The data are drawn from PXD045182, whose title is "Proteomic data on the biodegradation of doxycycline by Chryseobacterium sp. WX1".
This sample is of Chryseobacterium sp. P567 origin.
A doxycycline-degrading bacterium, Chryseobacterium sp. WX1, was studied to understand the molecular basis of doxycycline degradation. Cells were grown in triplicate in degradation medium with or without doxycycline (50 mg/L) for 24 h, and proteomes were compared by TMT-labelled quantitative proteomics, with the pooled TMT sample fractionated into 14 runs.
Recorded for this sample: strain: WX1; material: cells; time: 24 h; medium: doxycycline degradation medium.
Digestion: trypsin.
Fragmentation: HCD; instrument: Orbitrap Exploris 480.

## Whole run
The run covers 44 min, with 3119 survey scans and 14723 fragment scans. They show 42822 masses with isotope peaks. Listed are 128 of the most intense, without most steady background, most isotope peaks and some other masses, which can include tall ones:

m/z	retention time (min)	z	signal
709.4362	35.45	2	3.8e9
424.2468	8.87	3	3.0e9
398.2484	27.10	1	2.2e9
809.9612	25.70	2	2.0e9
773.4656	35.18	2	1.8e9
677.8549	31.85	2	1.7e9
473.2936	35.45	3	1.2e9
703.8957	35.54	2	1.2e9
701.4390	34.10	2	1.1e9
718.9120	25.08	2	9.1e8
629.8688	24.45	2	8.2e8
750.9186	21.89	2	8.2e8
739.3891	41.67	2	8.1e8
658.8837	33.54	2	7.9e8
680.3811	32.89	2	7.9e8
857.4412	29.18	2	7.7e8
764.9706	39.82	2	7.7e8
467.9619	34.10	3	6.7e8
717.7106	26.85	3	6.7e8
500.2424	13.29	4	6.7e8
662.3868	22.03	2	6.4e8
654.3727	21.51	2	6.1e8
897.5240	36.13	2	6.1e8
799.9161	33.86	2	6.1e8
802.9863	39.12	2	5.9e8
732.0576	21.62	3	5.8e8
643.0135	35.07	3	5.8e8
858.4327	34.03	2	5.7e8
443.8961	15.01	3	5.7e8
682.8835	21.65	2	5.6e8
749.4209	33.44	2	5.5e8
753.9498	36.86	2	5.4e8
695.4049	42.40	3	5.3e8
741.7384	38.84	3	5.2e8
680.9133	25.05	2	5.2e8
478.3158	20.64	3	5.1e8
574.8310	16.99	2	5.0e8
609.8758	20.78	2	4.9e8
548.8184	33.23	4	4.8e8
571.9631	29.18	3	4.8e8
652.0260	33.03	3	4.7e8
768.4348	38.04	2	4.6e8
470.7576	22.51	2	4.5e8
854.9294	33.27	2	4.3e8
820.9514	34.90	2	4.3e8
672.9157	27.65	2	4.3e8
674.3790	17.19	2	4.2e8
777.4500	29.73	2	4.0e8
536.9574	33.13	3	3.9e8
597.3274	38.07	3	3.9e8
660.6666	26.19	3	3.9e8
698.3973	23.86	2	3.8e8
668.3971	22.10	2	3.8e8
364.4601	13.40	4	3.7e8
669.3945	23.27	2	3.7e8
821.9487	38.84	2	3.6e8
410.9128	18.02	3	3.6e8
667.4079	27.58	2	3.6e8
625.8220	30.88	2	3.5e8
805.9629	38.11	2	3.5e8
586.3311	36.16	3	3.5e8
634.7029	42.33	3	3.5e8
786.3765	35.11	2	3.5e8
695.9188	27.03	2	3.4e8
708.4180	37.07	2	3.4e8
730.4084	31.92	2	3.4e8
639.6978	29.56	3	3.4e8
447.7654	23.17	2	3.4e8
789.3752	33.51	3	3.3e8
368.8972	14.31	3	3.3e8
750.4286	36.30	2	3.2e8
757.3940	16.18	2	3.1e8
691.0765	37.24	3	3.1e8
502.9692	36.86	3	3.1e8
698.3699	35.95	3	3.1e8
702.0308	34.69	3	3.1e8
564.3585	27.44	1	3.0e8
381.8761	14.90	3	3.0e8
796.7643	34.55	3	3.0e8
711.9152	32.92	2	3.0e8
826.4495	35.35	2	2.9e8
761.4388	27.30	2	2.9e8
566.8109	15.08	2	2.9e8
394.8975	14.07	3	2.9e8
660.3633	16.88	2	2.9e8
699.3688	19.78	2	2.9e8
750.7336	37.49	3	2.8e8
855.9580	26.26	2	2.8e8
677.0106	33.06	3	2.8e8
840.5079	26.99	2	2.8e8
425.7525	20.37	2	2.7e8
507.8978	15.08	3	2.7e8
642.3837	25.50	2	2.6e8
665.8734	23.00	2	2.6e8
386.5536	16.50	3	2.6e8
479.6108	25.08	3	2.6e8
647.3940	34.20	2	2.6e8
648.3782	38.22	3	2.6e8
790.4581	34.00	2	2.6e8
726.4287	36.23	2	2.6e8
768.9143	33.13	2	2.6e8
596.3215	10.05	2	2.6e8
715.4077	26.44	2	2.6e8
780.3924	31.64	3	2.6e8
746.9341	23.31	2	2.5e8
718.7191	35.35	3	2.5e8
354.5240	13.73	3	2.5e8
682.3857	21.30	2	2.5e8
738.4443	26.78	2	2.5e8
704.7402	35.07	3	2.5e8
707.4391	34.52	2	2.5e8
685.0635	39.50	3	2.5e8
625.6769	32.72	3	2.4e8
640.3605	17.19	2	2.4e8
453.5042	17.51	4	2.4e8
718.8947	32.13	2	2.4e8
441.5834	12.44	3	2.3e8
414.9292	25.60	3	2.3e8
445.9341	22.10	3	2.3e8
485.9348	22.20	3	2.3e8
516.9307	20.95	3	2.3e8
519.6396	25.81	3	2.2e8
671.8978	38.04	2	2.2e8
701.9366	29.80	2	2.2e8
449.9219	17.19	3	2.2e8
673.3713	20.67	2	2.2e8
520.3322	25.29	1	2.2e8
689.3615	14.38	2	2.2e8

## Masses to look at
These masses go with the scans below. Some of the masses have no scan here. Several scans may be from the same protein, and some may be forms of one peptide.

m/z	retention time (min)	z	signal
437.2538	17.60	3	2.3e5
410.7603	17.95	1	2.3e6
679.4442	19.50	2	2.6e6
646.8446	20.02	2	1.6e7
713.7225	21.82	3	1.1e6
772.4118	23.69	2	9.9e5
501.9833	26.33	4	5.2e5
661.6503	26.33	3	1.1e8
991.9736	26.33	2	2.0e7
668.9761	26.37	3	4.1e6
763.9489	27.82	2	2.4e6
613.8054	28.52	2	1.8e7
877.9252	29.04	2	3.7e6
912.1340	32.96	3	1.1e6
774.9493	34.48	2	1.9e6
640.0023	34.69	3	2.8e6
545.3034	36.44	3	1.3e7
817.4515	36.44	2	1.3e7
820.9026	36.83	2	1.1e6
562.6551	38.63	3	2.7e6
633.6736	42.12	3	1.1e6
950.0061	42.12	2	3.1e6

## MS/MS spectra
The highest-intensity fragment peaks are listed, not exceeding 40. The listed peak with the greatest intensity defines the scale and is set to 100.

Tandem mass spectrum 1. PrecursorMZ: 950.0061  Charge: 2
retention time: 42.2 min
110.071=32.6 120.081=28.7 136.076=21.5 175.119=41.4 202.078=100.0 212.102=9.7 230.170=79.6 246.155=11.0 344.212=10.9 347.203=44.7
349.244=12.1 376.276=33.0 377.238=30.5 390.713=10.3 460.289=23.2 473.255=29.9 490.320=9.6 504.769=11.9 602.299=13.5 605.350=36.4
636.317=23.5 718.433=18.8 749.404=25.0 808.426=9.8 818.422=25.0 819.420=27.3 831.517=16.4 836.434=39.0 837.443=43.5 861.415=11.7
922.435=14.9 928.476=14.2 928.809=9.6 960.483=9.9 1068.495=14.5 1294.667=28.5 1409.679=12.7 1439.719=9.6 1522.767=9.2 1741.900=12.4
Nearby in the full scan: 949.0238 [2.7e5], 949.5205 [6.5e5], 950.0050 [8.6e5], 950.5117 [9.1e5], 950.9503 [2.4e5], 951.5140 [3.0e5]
Annotated peaks: imm. F = 120.081; imm. Y = 136.076; y1 = 175.119; tag ion = 230.170; y2 = 246.155; y3 = 347.203; a1 = 349.244; b1 = 377.238; y4 = 460.289; b2 = 490.320; b3 = 605.350; b4 = 718.433; b5 = 831.517; y9 = 1068.495; y11 = 1294.667; y12 = 1409.679; b10 = 1439.719; y13 = 1522.767
Interpretation: [+229.1629]-FIDLISENYDITAR
Chance of being right: 0.99
Source protein: Adenylosuccinate synthetase (purA, A0A411DHZ1, Chryseobacterium indologenes)

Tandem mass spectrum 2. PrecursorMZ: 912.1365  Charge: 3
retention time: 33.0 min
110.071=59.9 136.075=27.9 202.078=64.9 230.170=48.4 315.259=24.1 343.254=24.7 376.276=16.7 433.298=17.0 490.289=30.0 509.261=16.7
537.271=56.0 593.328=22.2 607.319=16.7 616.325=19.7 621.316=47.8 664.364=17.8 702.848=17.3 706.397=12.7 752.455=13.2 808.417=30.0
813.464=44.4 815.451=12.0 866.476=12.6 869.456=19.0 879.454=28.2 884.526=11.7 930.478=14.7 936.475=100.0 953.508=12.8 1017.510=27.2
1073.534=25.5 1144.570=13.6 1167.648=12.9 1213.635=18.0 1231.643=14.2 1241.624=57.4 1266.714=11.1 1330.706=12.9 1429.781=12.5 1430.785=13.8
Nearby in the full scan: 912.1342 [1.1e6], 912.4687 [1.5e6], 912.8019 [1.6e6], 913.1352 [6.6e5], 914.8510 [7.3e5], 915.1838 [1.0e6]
Annotated peaks: imm. H = 110.071; imm. Y = 136.075; tag ion = 230.170; a1 = 315.259; b1 = 343.254; y1 = 376.276; y2 = 433.298; b2 = 490.289; y9²⁺ = 537.271; y3 = 593.328; y11²⁺ = 621.316; y4 = 664.364; y12²⁺ = 702.848; y6 = 808.417; b5 = 815.451; b6-CH4SO = 866.476; y7 = 879.454; b6 = 930.478; y8 = 936.475; b7-CH4SO = 953.508; b7 = 1017.510; y9 = 1073.534; y10 = 1144.570; b9-CH4SO = 1167.648; b9-H2O = 1213.635; b9 = 1231.643; y11 = 1241.624; b10-CH4SO = 1266.714; b10 = 1330.706; b11-CH4SO = 1429.781; b11-CH4SO+i = 1430.785
Interpretation: [+229.1629]-IM[+15.9949]PLDDSITVYPAHGAGSAC[+57.0215]GK[+229.1629]
Chance of being right: 0.99
Source protein: a variant or close relative of MBL fold metallo-hydrolase (EG352_14155, A0AAD0YX05, Chryseobacterium indologenes)

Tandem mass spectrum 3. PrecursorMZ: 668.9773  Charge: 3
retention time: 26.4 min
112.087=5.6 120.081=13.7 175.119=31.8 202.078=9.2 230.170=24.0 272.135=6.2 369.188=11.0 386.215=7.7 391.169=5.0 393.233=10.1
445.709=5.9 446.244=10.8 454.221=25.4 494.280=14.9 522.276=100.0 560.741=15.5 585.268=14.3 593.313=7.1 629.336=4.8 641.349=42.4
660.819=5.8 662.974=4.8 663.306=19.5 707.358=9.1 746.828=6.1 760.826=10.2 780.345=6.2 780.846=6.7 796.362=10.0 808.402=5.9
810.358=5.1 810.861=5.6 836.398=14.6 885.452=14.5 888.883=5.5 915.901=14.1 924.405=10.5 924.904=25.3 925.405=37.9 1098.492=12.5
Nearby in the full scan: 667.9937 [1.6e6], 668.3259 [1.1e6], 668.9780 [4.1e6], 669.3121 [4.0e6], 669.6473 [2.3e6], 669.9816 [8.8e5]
Annotated peaks: imm. R-NH3 = 112.087; imm. F = 120.081; y1 = 175.119; tag ion = 230.170; y2-NH3 = 272.135; y3-NH3 = 369.188; y3 = 386.215; b2 = 446.244; y10²⁺ = 585.268; b3 = 593.313; y6 = 629.336; precursor-H2O³⁺ = 662.974; precursor-NH3³⁺ = 663.306; b4 = 707.358; y13²⁺ = 780.345; y13²⁺+i = 780.846; a5 = 808.402; b5 = 836.398; y8 = 885.452
Interpretation: [+229.1629]-SEFNEFDQQGSVPNR, carrying a sodium ion in place of a proton (+21.982 Da) at an undetermined site
Chance of being right: 0.90
Source protein: Beta-carotene 15,15'-monooxygenase (EG352_14290, A0A5R9PK36, Chryseobacterium indologenes)

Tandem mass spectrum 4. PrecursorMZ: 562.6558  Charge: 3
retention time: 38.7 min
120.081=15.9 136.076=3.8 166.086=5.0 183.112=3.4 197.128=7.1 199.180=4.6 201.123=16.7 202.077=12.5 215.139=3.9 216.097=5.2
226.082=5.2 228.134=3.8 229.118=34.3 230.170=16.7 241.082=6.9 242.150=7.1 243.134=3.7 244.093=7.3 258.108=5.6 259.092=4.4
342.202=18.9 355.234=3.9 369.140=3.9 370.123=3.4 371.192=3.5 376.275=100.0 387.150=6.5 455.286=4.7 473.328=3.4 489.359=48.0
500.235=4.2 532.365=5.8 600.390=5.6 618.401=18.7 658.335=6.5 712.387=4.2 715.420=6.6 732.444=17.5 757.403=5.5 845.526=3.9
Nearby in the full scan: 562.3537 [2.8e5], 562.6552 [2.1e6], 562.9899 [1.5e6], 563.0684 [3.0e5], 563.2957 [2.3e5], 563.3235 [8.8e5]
Annotated peaks: a2 = 201.123; EL-CO internal = 215.139; NE-CO internal = 216.097; NE-H2O internal = 226.082; LN internal = 228.134; b2 = 229.118; tag ion = 230.170; EE-H2O internal = 241.082; LQ internal = 242.150; EL internal = 243.134; NE internal = 244.093; QE internal = 258.108; EE internal = 259.092; b3 = 342.202; LLQ internal = 355.234; QEE-H2O internal = 369.140; LQE internal = 371.192; y1 = 376.275; QEE internal = 387.150; b4 = 455.286; y2 = 489.359; LQEE internal = 500.235; y3-H2O = 600.390; y3 = 618.401; b6 = 712.387; y4-NH3 = 715.420; y4 = 732.444; y5 = 845.526
Interpretation: VELLQEELNELK[+229.1629]
Chance of being right: 0.99
Source protein: Phosphoribosyl-ATP pyrophosphohydrolase (EU348_10940, A0A411DN02, Chryseobacterium indologenes)

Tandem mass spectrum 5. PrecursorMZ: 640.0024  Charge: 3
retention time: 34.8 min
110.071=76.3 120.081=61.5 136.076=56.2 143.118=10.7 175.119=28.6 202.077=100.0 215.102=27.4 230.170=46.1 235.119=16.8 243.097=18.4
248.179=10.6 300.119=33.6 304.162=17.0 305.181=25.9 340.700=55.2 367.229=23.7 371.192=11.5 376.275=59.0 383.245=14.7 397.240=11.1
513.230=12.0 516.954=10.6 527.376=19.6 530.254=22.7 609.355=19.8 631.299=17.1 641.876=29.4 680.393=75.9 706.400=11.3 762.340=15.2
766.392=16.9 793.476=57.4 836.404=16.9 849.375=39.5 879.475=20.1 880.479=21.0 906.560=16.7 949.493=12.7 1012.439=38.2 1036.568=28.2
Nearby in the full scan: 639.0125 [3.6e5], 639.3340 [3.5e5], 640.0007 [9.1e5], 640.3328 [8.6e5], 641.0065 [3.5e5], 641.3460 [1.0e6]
Annotated peaks: imm. H = 110.071; imm. Y = 136.076; y1 = 175.119; tag ion = 230.170; y2 = 304.162; b3²⁺ = 305.181; b4²⁺ = 340.700; b1 = 367.229; b5²⁺ = 397.240; y4-NH3 = 513.230; y4 = 530.254; b3 = 609.355; y5 = 631.299; b4 = 680.393; y6 = 762.340; b5 = 793.476; y7 = 849.375; b6 = 906.560; y8 = 1012.439
Interpretation: [+229.1629]-HIEAIIYSMTPEER
Chance of being right: 0.99
Source protein: Signal recognition particle protein (ffh, A0A411DI84, Chryseobacterium indologenes)

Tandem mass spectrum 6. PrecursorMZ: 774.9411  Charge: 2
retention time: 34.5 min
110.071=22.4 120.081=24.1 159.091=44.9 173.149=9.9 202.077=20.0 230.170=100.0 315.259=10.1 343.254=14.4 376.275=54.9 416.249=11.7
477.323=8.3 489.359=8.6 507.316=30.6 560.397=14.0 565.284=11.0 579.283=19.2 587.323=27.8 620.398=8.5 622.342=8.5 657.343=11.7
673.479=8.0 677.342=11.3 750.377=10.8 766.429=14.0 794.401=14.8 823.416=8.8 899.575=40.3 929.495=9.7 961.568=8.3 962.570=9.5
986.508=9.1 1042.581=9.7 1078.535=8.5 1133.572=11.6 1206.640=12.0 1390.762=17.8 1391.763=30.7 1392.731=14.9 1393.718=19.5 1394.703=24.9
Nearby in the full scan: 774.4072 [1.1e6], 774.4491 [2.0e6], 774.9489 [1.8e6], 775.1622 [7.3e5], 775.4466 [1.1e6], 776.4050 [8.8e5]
Annotated peaks: tag ion = 230.170; a1 = 315.259; b1 = 343.254; y1 = 376.275; y2 = 507.316; b3 = 587.323; y3 = 620.398; precursor-NH3²⁺ = 766.429; y6 = 962.570; y8 = 1206.640
Interpretation: [+229.1629]-IEDVN[+0.9840]QLMK[+229.1629]
Chance of being right: 0.45
Close rivals: [+229.1629]-IEDVNQ[+0.9840]LMK[+229.1629] [0.35]; [+229.1629]-IEDVNQLMK[+229.1629] as its M+1 isotope [0.05]
The extra dalton could be deamidation or an isotope peak.
Source protein: Signal recognition particle protein (ffh, A0A411DI84, Chryseobacterium indologenes)

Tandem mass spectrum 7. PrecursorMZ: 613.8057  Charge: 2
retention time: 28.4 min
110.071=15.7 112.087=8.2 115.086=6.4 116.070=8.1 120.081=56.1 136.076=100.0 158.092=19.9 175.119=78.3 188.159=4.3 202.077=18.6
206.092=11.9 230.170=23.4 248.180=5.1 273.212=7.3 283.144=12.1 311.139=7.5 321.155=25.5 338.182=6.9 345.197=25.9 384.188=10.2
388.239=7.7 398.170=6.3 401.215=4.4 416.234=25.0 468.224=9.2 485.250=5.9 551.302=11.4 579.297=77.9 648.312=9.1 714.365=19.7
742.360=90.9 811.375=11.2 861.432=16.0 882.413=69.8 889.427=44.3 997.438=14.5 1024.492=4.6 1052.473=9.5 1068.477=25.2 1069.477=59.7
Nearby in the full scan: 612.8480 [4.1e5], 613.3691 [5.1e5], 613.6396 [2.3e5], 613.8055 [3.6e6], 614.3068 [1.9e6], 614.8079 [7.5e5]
Annotated peaks: imm. R-NH3 = 112.087; imm. F = 120.081; imm. Y = 136.076; y1-NH3 = 158.092; y1 = 175.119; tag ion = 230.170; YF-CO internal = 283.144; YF internal = 311.139; y2-NH3 = 321.155; y2 = 338.182; b1 = 345.197; a2 = 388.239; AYY internal = 398.170; b2 = 416.234; y3-NH3 = 468.224; y3 = 485.250; a3 = 551.302; b3 = 579.297; y4 = 648.312; a4 = 714.365; b4 = 742.360; y5 = 811.375; a5 = 861.432; y6 = 882.413; b5 = 889.427
Interpretation: [+229.1629]-DAYYFYR
Chance of being right: 0.99
Source protein: Glycosyltransferase family 2 protein (EU348_01755, A0A411DTZ5, Chryseobacterium indologenes)

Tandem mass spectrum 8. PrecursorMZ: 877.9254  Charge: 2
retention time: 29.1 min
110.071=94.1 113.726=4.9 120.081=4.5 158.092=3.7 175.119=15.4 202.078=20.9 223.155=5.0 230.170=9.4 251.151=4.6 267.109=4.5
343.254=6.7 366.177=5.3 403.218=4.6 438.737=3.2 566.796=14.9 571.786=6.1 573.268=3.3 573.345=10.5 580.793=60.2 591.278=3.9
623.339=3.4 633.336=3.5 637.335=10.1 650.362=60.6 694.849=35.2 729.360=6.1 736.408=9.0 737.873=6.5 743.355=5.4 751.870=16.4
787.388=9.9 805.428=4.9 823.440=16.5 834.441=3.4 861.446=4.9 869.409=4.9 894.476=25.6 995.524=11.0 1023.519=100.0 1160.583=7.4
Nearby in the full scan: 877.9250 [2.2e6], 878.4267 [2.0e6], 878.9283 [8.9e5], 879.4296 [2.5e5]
Annotated peaks: imm. H = 110.071; HI-CO internal = 223.155; tag ion = 230.170; HI internal = 251.151; EH internal = 267.109; b1 = 343.254; HID internal = 366.177; b8-H2O²⁺ = 571.786; b3 = 573.345; b8²⁺ = 580.793; b9²⁺ = 637.335; b10²⁺ = 694.849; b4 = 736.408; b11-NH3²⁺ = 743.355; b11²⁺ = 751.870; b12²⁺ = 787.388; b5-H2O = 805.428; b5 = 823.440; precursor-NH3²⁺ = 869.409; b6 = 894.476; a7 = 995.524; b7 = 1023.519; b8 = 1160.583
Interpretation: [+229.1629]-LTEYSAEHIDNAY
Chance of being right: 0.99
Source protein: MBL fold metallo-hydrolase (EG352_14155, A0AAD0YX05, Chryseobacterium indologenes)

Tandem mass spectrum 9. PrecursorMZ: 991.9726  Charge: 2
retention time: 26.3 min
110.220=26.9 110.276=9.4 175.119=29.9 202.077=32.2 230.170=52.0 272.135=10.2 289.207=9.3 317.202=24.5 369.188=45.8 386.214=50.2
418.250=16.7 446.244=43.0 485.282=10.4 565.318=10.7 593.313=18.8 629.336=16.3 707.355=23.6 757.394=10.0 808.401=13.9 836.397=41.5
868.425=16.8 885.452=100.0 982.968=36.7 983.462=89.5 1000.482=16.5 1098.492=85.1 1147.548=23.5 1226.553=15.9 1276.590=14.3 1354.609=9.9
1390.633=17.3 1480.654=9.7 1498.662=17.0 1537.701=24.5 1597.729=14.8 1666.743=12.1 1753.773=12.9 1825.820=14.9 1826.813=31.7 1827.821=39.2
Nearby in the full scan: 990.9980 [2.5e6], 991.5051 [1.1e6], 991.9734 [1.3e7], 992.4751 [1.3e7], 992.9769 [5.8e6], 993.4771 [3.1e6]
Against scan 3, the neutral mass is about 21.98 Da lighter. Recurring here: scan 3's b2, b3, b4, b5, y1, y3, y6 and y8.
Annotated peaks: y1 = 175.119; tag ion = 230.170; y2-NH3 = 272.135; a1 = 289.207; b1 = 317.202; y3-NH3 = 369.188; y3 = 386.214; a2 = 418.250; b2 = 446.244; y4 = 485.282; a3 = 565.318; b3 = 593.313; y6 = 629.336; b4 = 707.355; y7 = 757.394; a5 = 808.401; b5 = 836.397; y8-NH3 = 868.425; y8 = 885.452; precursor-H2O²⁺ = 982.968; b6 = 983.462; y9 = 1000.482; b7 = 1098.492; y10 = 1147.548; b8 = 1226.553; y11 = 1276.590; b9 = 1354.609; y12 = 1390.633; b11-H2O = 1480.654; b11 = 1498.662; y13 = 1537.701; b12 = 1597.729; y14 = 1666.743
Interpretation: [+229.1629]-SEFNEFDQQGSVPNR
Chance of being right: 0.99
Source protein: Beta-carotene 15,15'-monooxygenase (EG352_14290, A0A5R9PK36, Chryseobacterium indologenes)

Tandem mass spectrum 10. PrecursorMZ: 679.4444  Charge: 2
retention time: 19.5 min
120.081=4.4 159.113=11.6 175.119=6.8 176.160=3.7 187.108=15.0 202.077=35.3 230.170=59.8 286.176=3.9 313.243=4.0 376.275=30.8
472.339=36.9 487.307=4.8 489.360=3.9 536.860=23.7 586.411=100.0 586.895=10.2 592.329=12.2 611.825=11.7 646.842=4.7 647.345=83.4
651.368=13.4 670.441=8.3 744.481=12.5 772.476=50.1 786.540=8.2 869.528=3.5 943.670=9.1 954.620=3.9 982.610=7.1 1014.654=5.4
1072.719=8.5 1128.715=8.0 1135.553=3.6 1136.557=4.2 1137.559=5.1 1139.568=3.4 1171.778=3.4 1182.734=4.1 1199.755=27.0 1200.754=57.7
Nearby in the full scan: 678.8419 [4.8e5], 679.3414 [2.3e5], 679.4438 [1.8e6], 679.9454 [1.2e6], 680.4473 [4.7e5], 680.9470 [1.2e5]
Annotated peaks: a2 = 159.113; b2 = 187.108; tag ion = 230.170; b3 = 286.176; y1 = 376.275; y4²⁺ = 472.339; EK[+229.1629] internal = 487.307; y2 = 489.360; y5²⁺ = 536.860; y3 = 586.411; precursor-H2O²⁺ = 670.441; a5 = 744.481; b5 = 772.476; b6 = 869.528; y4 = 943.670; a7 = 954.620; b7 = 982.610; y5 = 1072.719; y6 = 1171.778
Interpretation: SVVEK[+229.1629]PIK[+229.1629]
Chance of being right: 0.99
Source protein: Signal recognition particle protein (ffh, A0A411DI84, Chryseobacterium indologenes)

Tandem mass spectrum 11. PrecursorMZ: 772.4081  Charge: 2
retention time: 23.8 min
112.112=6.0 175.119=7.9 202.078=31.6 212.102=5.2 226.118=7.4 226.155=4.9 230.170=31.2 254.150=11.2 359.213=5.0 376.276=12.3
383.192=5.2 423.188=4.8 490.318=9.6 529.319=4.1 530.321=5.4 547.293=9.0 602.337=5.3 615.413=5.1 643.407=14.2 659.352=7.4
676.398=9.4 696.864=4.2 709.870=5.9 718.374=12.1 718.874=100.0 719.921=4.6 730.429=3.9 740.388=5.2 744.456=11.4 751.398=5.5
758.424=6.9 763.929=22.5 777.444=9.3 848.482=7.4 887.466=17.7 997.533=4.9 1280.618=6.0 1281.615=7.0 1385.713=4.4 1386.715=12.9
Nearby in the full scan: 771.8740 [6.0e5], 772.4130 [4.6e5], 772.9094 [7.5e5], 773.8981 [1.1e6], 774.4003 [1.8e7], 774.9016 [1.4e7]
Annotated peaks: tag ion = 230.170; y1 = 376.276; b3 = 547.293; y4 = 751.398; y6 = 997.533
Interpretation: [+229.1629]-TTDFVC[+57.0215]QSK[+229.1629]
Chance of being right: 0.30
Close rivals: none of these [0.70]
Source protein: MBL fold metallo-hydrolase (EG352_14155, A0AAD0YX05, Chryseobacterium indologenes), if the peptide is right

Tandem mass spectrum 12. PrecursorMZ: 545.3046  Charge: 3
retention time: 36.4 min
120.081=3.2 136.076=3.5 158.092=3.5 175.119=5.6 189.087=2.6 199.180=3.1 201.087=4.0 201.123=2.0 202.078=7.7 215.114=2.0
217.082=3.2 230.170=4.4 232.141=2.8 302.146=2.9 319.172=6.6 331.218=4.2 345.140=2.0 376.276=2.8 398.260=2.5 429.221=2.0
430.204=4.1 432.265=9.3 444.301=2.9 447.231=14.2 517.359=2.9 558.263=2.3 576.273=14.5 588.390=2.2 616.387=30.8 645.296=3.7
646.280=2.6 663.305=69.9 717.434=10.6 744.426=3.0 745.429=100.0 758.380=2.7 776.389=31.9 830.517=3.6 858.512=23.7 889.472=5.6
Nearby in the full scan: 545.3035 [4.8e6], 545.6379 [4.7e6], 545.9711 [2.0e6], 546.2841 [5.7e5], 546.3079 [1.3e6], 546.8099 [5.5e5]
Annotated peaks: y1-NH3 = 158.092; y1 = 175.119; SE-CO internal = 189.087; AE internal = 201.087; IS internal = 201.123; y2-NH3 = 215.114; SE internal = 217.082; tag ion = 230.170; y2 = 232.141; y3-NH3 = 302.146; y3 = 319.172; b1 = 331.218; SEQ internal = 345.140; y4-H2O = 429.221; y4-NH3 = 430.204; b2 = 432.265; y4 = 447.231; a3 = 517.359; y5-H2O = 558.263; y5 = 576.273; a4 = 588.390; b4 = 616.387; y6-H2O = 645.296; y6-NH3 = 646.280; y6 = 663.305; a5 = 717.434; b5 = 745.429; y7-H2O = 758.380; y7 = 776.389; a6 = 830.517; b6 = 858.512; y8 = 889.472
Interpretation: [+229.1629]-TTLAEIISEQSGR
Chance of being right: 0.99
Source protein: Replication-associated recombination protein A (EU348_09250, A0A411DLZ3, Chryseobacterium indologenes)

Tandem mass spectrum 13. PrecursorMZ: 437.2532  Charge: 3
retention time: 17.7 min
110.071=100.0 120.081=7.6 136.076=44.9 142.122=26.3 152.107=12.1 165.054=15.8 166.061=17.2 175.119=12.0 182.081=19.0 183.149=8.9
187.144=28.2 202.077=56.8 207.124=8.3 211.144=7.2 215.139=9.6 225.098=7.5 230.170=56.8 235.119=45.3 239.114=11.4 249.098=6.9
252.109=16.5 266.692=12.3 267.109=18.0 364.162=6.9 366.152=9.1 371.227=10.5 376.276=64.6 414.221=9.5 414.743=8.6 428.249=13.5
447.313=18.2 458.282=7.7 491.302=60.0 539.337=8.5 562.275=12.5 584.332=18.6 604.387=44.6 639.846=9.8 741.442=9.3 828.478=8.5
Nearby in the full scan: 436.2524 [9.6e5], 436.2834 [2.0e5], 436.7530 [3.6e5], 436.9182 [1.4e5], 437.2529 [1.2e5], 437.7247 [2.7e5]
Annotated peaks: none
Interpretation: none found

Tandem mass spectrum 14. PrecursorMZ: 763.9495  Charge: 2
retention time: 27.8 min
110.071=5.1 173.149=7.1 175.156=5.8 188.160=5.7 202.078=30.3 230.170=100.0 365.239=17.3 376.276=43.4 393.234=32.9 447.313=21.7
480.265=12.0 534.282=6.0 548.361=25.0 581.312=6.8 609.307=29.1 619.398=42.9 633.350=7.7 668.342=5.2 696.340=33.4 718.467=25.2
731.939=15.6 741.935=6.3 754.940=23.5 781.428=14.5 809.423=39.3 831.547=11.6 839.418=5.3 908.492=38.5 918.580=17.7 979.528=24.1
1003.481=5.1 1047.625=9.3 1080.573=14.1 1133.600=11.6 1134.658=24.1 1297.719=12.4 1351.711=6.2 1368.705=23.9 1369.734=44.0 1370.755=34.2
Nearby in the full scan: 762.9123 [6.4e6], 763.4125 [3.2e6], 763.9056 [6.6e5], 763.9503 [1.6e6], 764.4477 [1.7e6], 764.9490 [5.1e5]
Annotated peaks: tag ion = 230.170; a1 = 365.239; y1 = 376.276; b1 = 393.234; y2 = 447.313; b2 = 480.265; y3 = 548.361; a3 = 581.312; b3 = 609.307; y4 = 619.398; a4 = 668.342; b4 = 696.340; y5 = 718.467; precursor-H2O²⁺ = 754.940; a5 = 781.428; b5 = 809.423; y6 = 831.547; b6 = 908.492; y7 = 918.580; b7 = 979.528; y8 = 1047.625; b8 = 1080.573; b9-H2O = 1133.600; y9 = 1134.658
Interpretation: [+229.1629]-YSESLVATAK[+229.1629]
Chance of being right: 0.90
Source protein: Phage holin family protein (CRDW_36560, A0ABM8KB62, Chryseobacterium gambrini)

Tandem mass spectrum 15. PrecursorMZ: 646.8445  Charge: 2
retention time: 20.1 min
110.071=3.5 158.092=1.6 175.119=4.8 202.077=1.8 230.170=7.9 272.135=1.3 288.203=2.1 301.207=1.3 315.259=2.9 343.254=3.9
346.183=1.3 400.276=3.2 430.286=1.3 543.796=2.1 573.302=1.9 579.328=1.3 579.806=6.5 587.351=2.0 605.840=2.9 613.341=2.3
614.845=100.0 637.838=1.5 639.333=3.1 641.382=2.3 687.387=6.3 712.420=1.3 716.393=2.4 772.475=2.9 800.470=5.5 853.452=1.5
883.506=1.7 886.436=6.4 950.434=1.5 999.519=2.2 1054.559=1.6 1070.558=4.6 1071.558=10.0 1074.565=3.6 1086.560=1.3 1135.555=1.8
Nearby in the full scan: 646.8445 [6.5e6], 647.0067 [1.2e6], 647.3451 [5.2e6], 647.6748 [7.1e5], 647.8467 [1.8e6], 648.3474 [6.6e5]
Annotated peaks: y1-NH3 = 158.092; y1 = 175.119; tag ion = 230.170; y2-NH3 = 272.135; a1 = 315.259; b1 = 343.254; y3 = 346.183; b2 = 430.286; y6-CH4SO = 613.341; precursor-CH4SO²⁺ = 614.845; precursor-H2O²⁺ = 637.838; b5 = 687.387; a6 = 772.475; b6 = 800.470; b7-CH4SO = 883.506; y9-CH4SO = 886.436; y9 = 950.434
Interpretation: [+229.1629]-LSGEALM[+15.9949]GNR
Chance of being right: 0.90
Source protein: Uridylate kinase (pyrH, A0A1Z3VZP7, Chryseobacterium indologenes)

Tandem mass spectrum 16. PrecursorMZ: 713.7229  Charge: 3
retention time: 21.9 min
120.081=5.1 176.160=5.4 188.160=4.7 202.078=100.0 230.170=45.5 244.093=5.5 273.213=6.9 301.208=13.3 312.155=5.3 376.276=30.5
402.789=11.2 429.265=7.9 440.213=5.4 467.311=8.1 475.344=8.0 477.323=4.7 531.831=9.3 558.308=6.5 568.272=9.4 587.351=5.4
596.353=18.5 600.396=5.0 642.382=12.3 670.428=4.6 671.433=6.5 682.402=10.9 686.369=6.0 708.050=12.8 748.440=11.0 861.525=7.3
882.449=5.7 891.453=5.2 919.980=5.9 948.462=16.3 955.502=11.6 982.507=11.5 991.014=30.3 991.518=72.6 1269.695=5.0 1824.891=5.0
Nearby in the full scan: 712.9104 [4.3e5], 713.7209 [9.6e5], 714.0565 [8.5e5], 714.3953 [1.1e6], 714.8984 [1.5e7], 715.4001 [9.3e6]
Annotated peaks: imm. F = 120.081; tag ion = 230.170; a1 = 273.213; b1 = 301.208; y1 = 376.276; y3²⁺ = 402.789; b2 = 429.265; y4²⁺ = 467.311; y5²⁺ = 531.831; b3 = 558.308; y6-H2O²⁺ = 587.351; y6²⁺ = 596.353; b4 = 686.369; precursor-NH3³⁺ = 708.050; b11²⁺ = 882.449; y11²⁺ = 919.980; b6 = 948.462
Interpretation: [+229.1629]-AQEQFDEEEAK[+229.1629]K[+229.1629]
Chance of being right: 0.99
Source protein: Signal recognition particle protein (ffh, A0A411DI84, Chryseobacterium indologenes)

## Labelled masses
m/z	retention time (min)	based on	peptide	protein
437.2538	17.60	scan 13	unassigned	-
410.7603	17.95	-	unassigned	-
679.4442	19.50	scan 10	SVVEK[+229.1629]PIK[+229.1629]	ffh
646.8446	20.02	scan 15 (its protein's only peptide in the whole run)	[+229.1629]-LSGEALM[+15.9949]GNR	pyrH (rests on one peptide)
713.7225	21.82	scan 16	[+229.1629]-AQEQFDEEEAK[+229.1629]K[+229.1629]	ffh
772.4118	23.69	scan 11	[+229.1629]-TTDFVC[+57.0215]QSK[+229.1629] (only a guess)	MBL fold metallo-hydrolase (A0AAD0YX05), if the peptide is right
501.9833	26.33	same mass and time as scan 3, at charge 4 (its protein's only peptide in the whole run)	[+229.1629]-SEFNEFDQQGSVPNR + a sodium ion in place of a proton (+21.982 Da) (site open)	Beta-carotene 15,15'-monooxygenase (A0A5R9PK36) (rests on one peptide)
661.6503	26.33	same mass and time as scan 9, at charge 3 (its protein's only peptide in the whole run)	[+229.1629]-SEFNEFDQQGSVPNR	Beta-carotene 15,15'-monooxygenase (A0A5R9PK36) (rests on one peptide)
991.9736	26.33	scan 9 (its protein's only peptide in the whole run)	[+229.1629]-SEFNEFDQQGSVPNR	Beta-carotene 15,15'-monooxygenase (A0A5R9PK36) (rests on one peptide)
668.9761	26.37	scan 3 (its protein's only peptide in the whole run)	[+229.1629]-SEFNEFDQQGSVPNR with a sodium ion in place of a proton (+21.982 Da); the site is not settled	Beta-carotene 15,15'-monooxygenase (A0A5R9PK36) (rests on one peptide)
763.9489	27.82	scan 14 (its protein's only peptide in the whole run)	[+229.1629]-YSESLVATAK[+229.1629]	Phage holin family protein (A0ABM8KB62) (rests on one peptide)
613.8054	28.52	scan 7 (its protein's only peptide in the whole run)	[+229.1629]-DAYYFYR	Glycosyltransferase family 2 protein (A0A411DTZ5) (rests on one peptide)
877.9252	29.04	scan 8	[+229.1629]-LTEYSAEHIDNAY	MBL fold metallo-hydrolase (A0AAD0YX05)
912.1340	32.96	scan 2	[+229.1629]-IM[+15.9949]PLDDSITVYPAHGAGSAC[+57.0215]GK[+229.1629]	a variant or close relative of MBL fold metallo-hydrolase (A0AAD0YX05)
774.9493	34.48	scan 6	[+229.1629]-IEDVN[+0.9840]QLMK[+229.1629] (uncertain)	ffh
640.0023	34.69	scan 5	[+229.1629]-HIEAIIYSMTPEER	ffh
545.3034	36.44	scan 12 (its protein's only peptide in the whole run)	[+229.1629]-TTLAEIISEQSGR	Replication-associated recombination protein A (A0A411DLZ3) (rests on one peptide)
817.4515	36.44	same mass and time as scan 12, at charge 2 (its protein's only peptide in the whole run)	[+229.1629]-TTLAEIISEQSGR	Replication-associated recombination protein A (A0A411DLZ3) (rests on one peptide)
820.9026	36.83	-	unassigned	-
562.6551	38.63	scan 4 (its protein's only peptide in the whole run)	VELLQEELNELK[+229.1629]	Phosphoribosyl-ATP pyrophosphohydrolase (A0A411DN02) (rests on one peptide)
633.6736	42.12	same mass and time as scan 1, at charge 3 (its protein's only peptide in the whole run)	[+229.1629]-FIDLISENYDITAR	purA (rests on one peptide)
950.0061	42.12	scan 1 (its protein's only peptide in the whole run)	[+229.1629]-FIDLISENYDITAR	purA (rests on one peptide)

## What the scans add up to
- Scans 2 and 8: 2 peptides of MBL fold metallo-hydrolase (EG352_14155, A0AAD0YX05, Chryseobacterium indologenes) or of its close relatives. Scan 11 may belong here too.
- Scans 5, 6, 10 and 16: 4 peptides of Signal recognition particle protein (ffh, A0A411DI84, Chryseobacterium indologenes). These scans cover residues 263-270, 306-317, 371-384 and 406-414 of its 453 residues.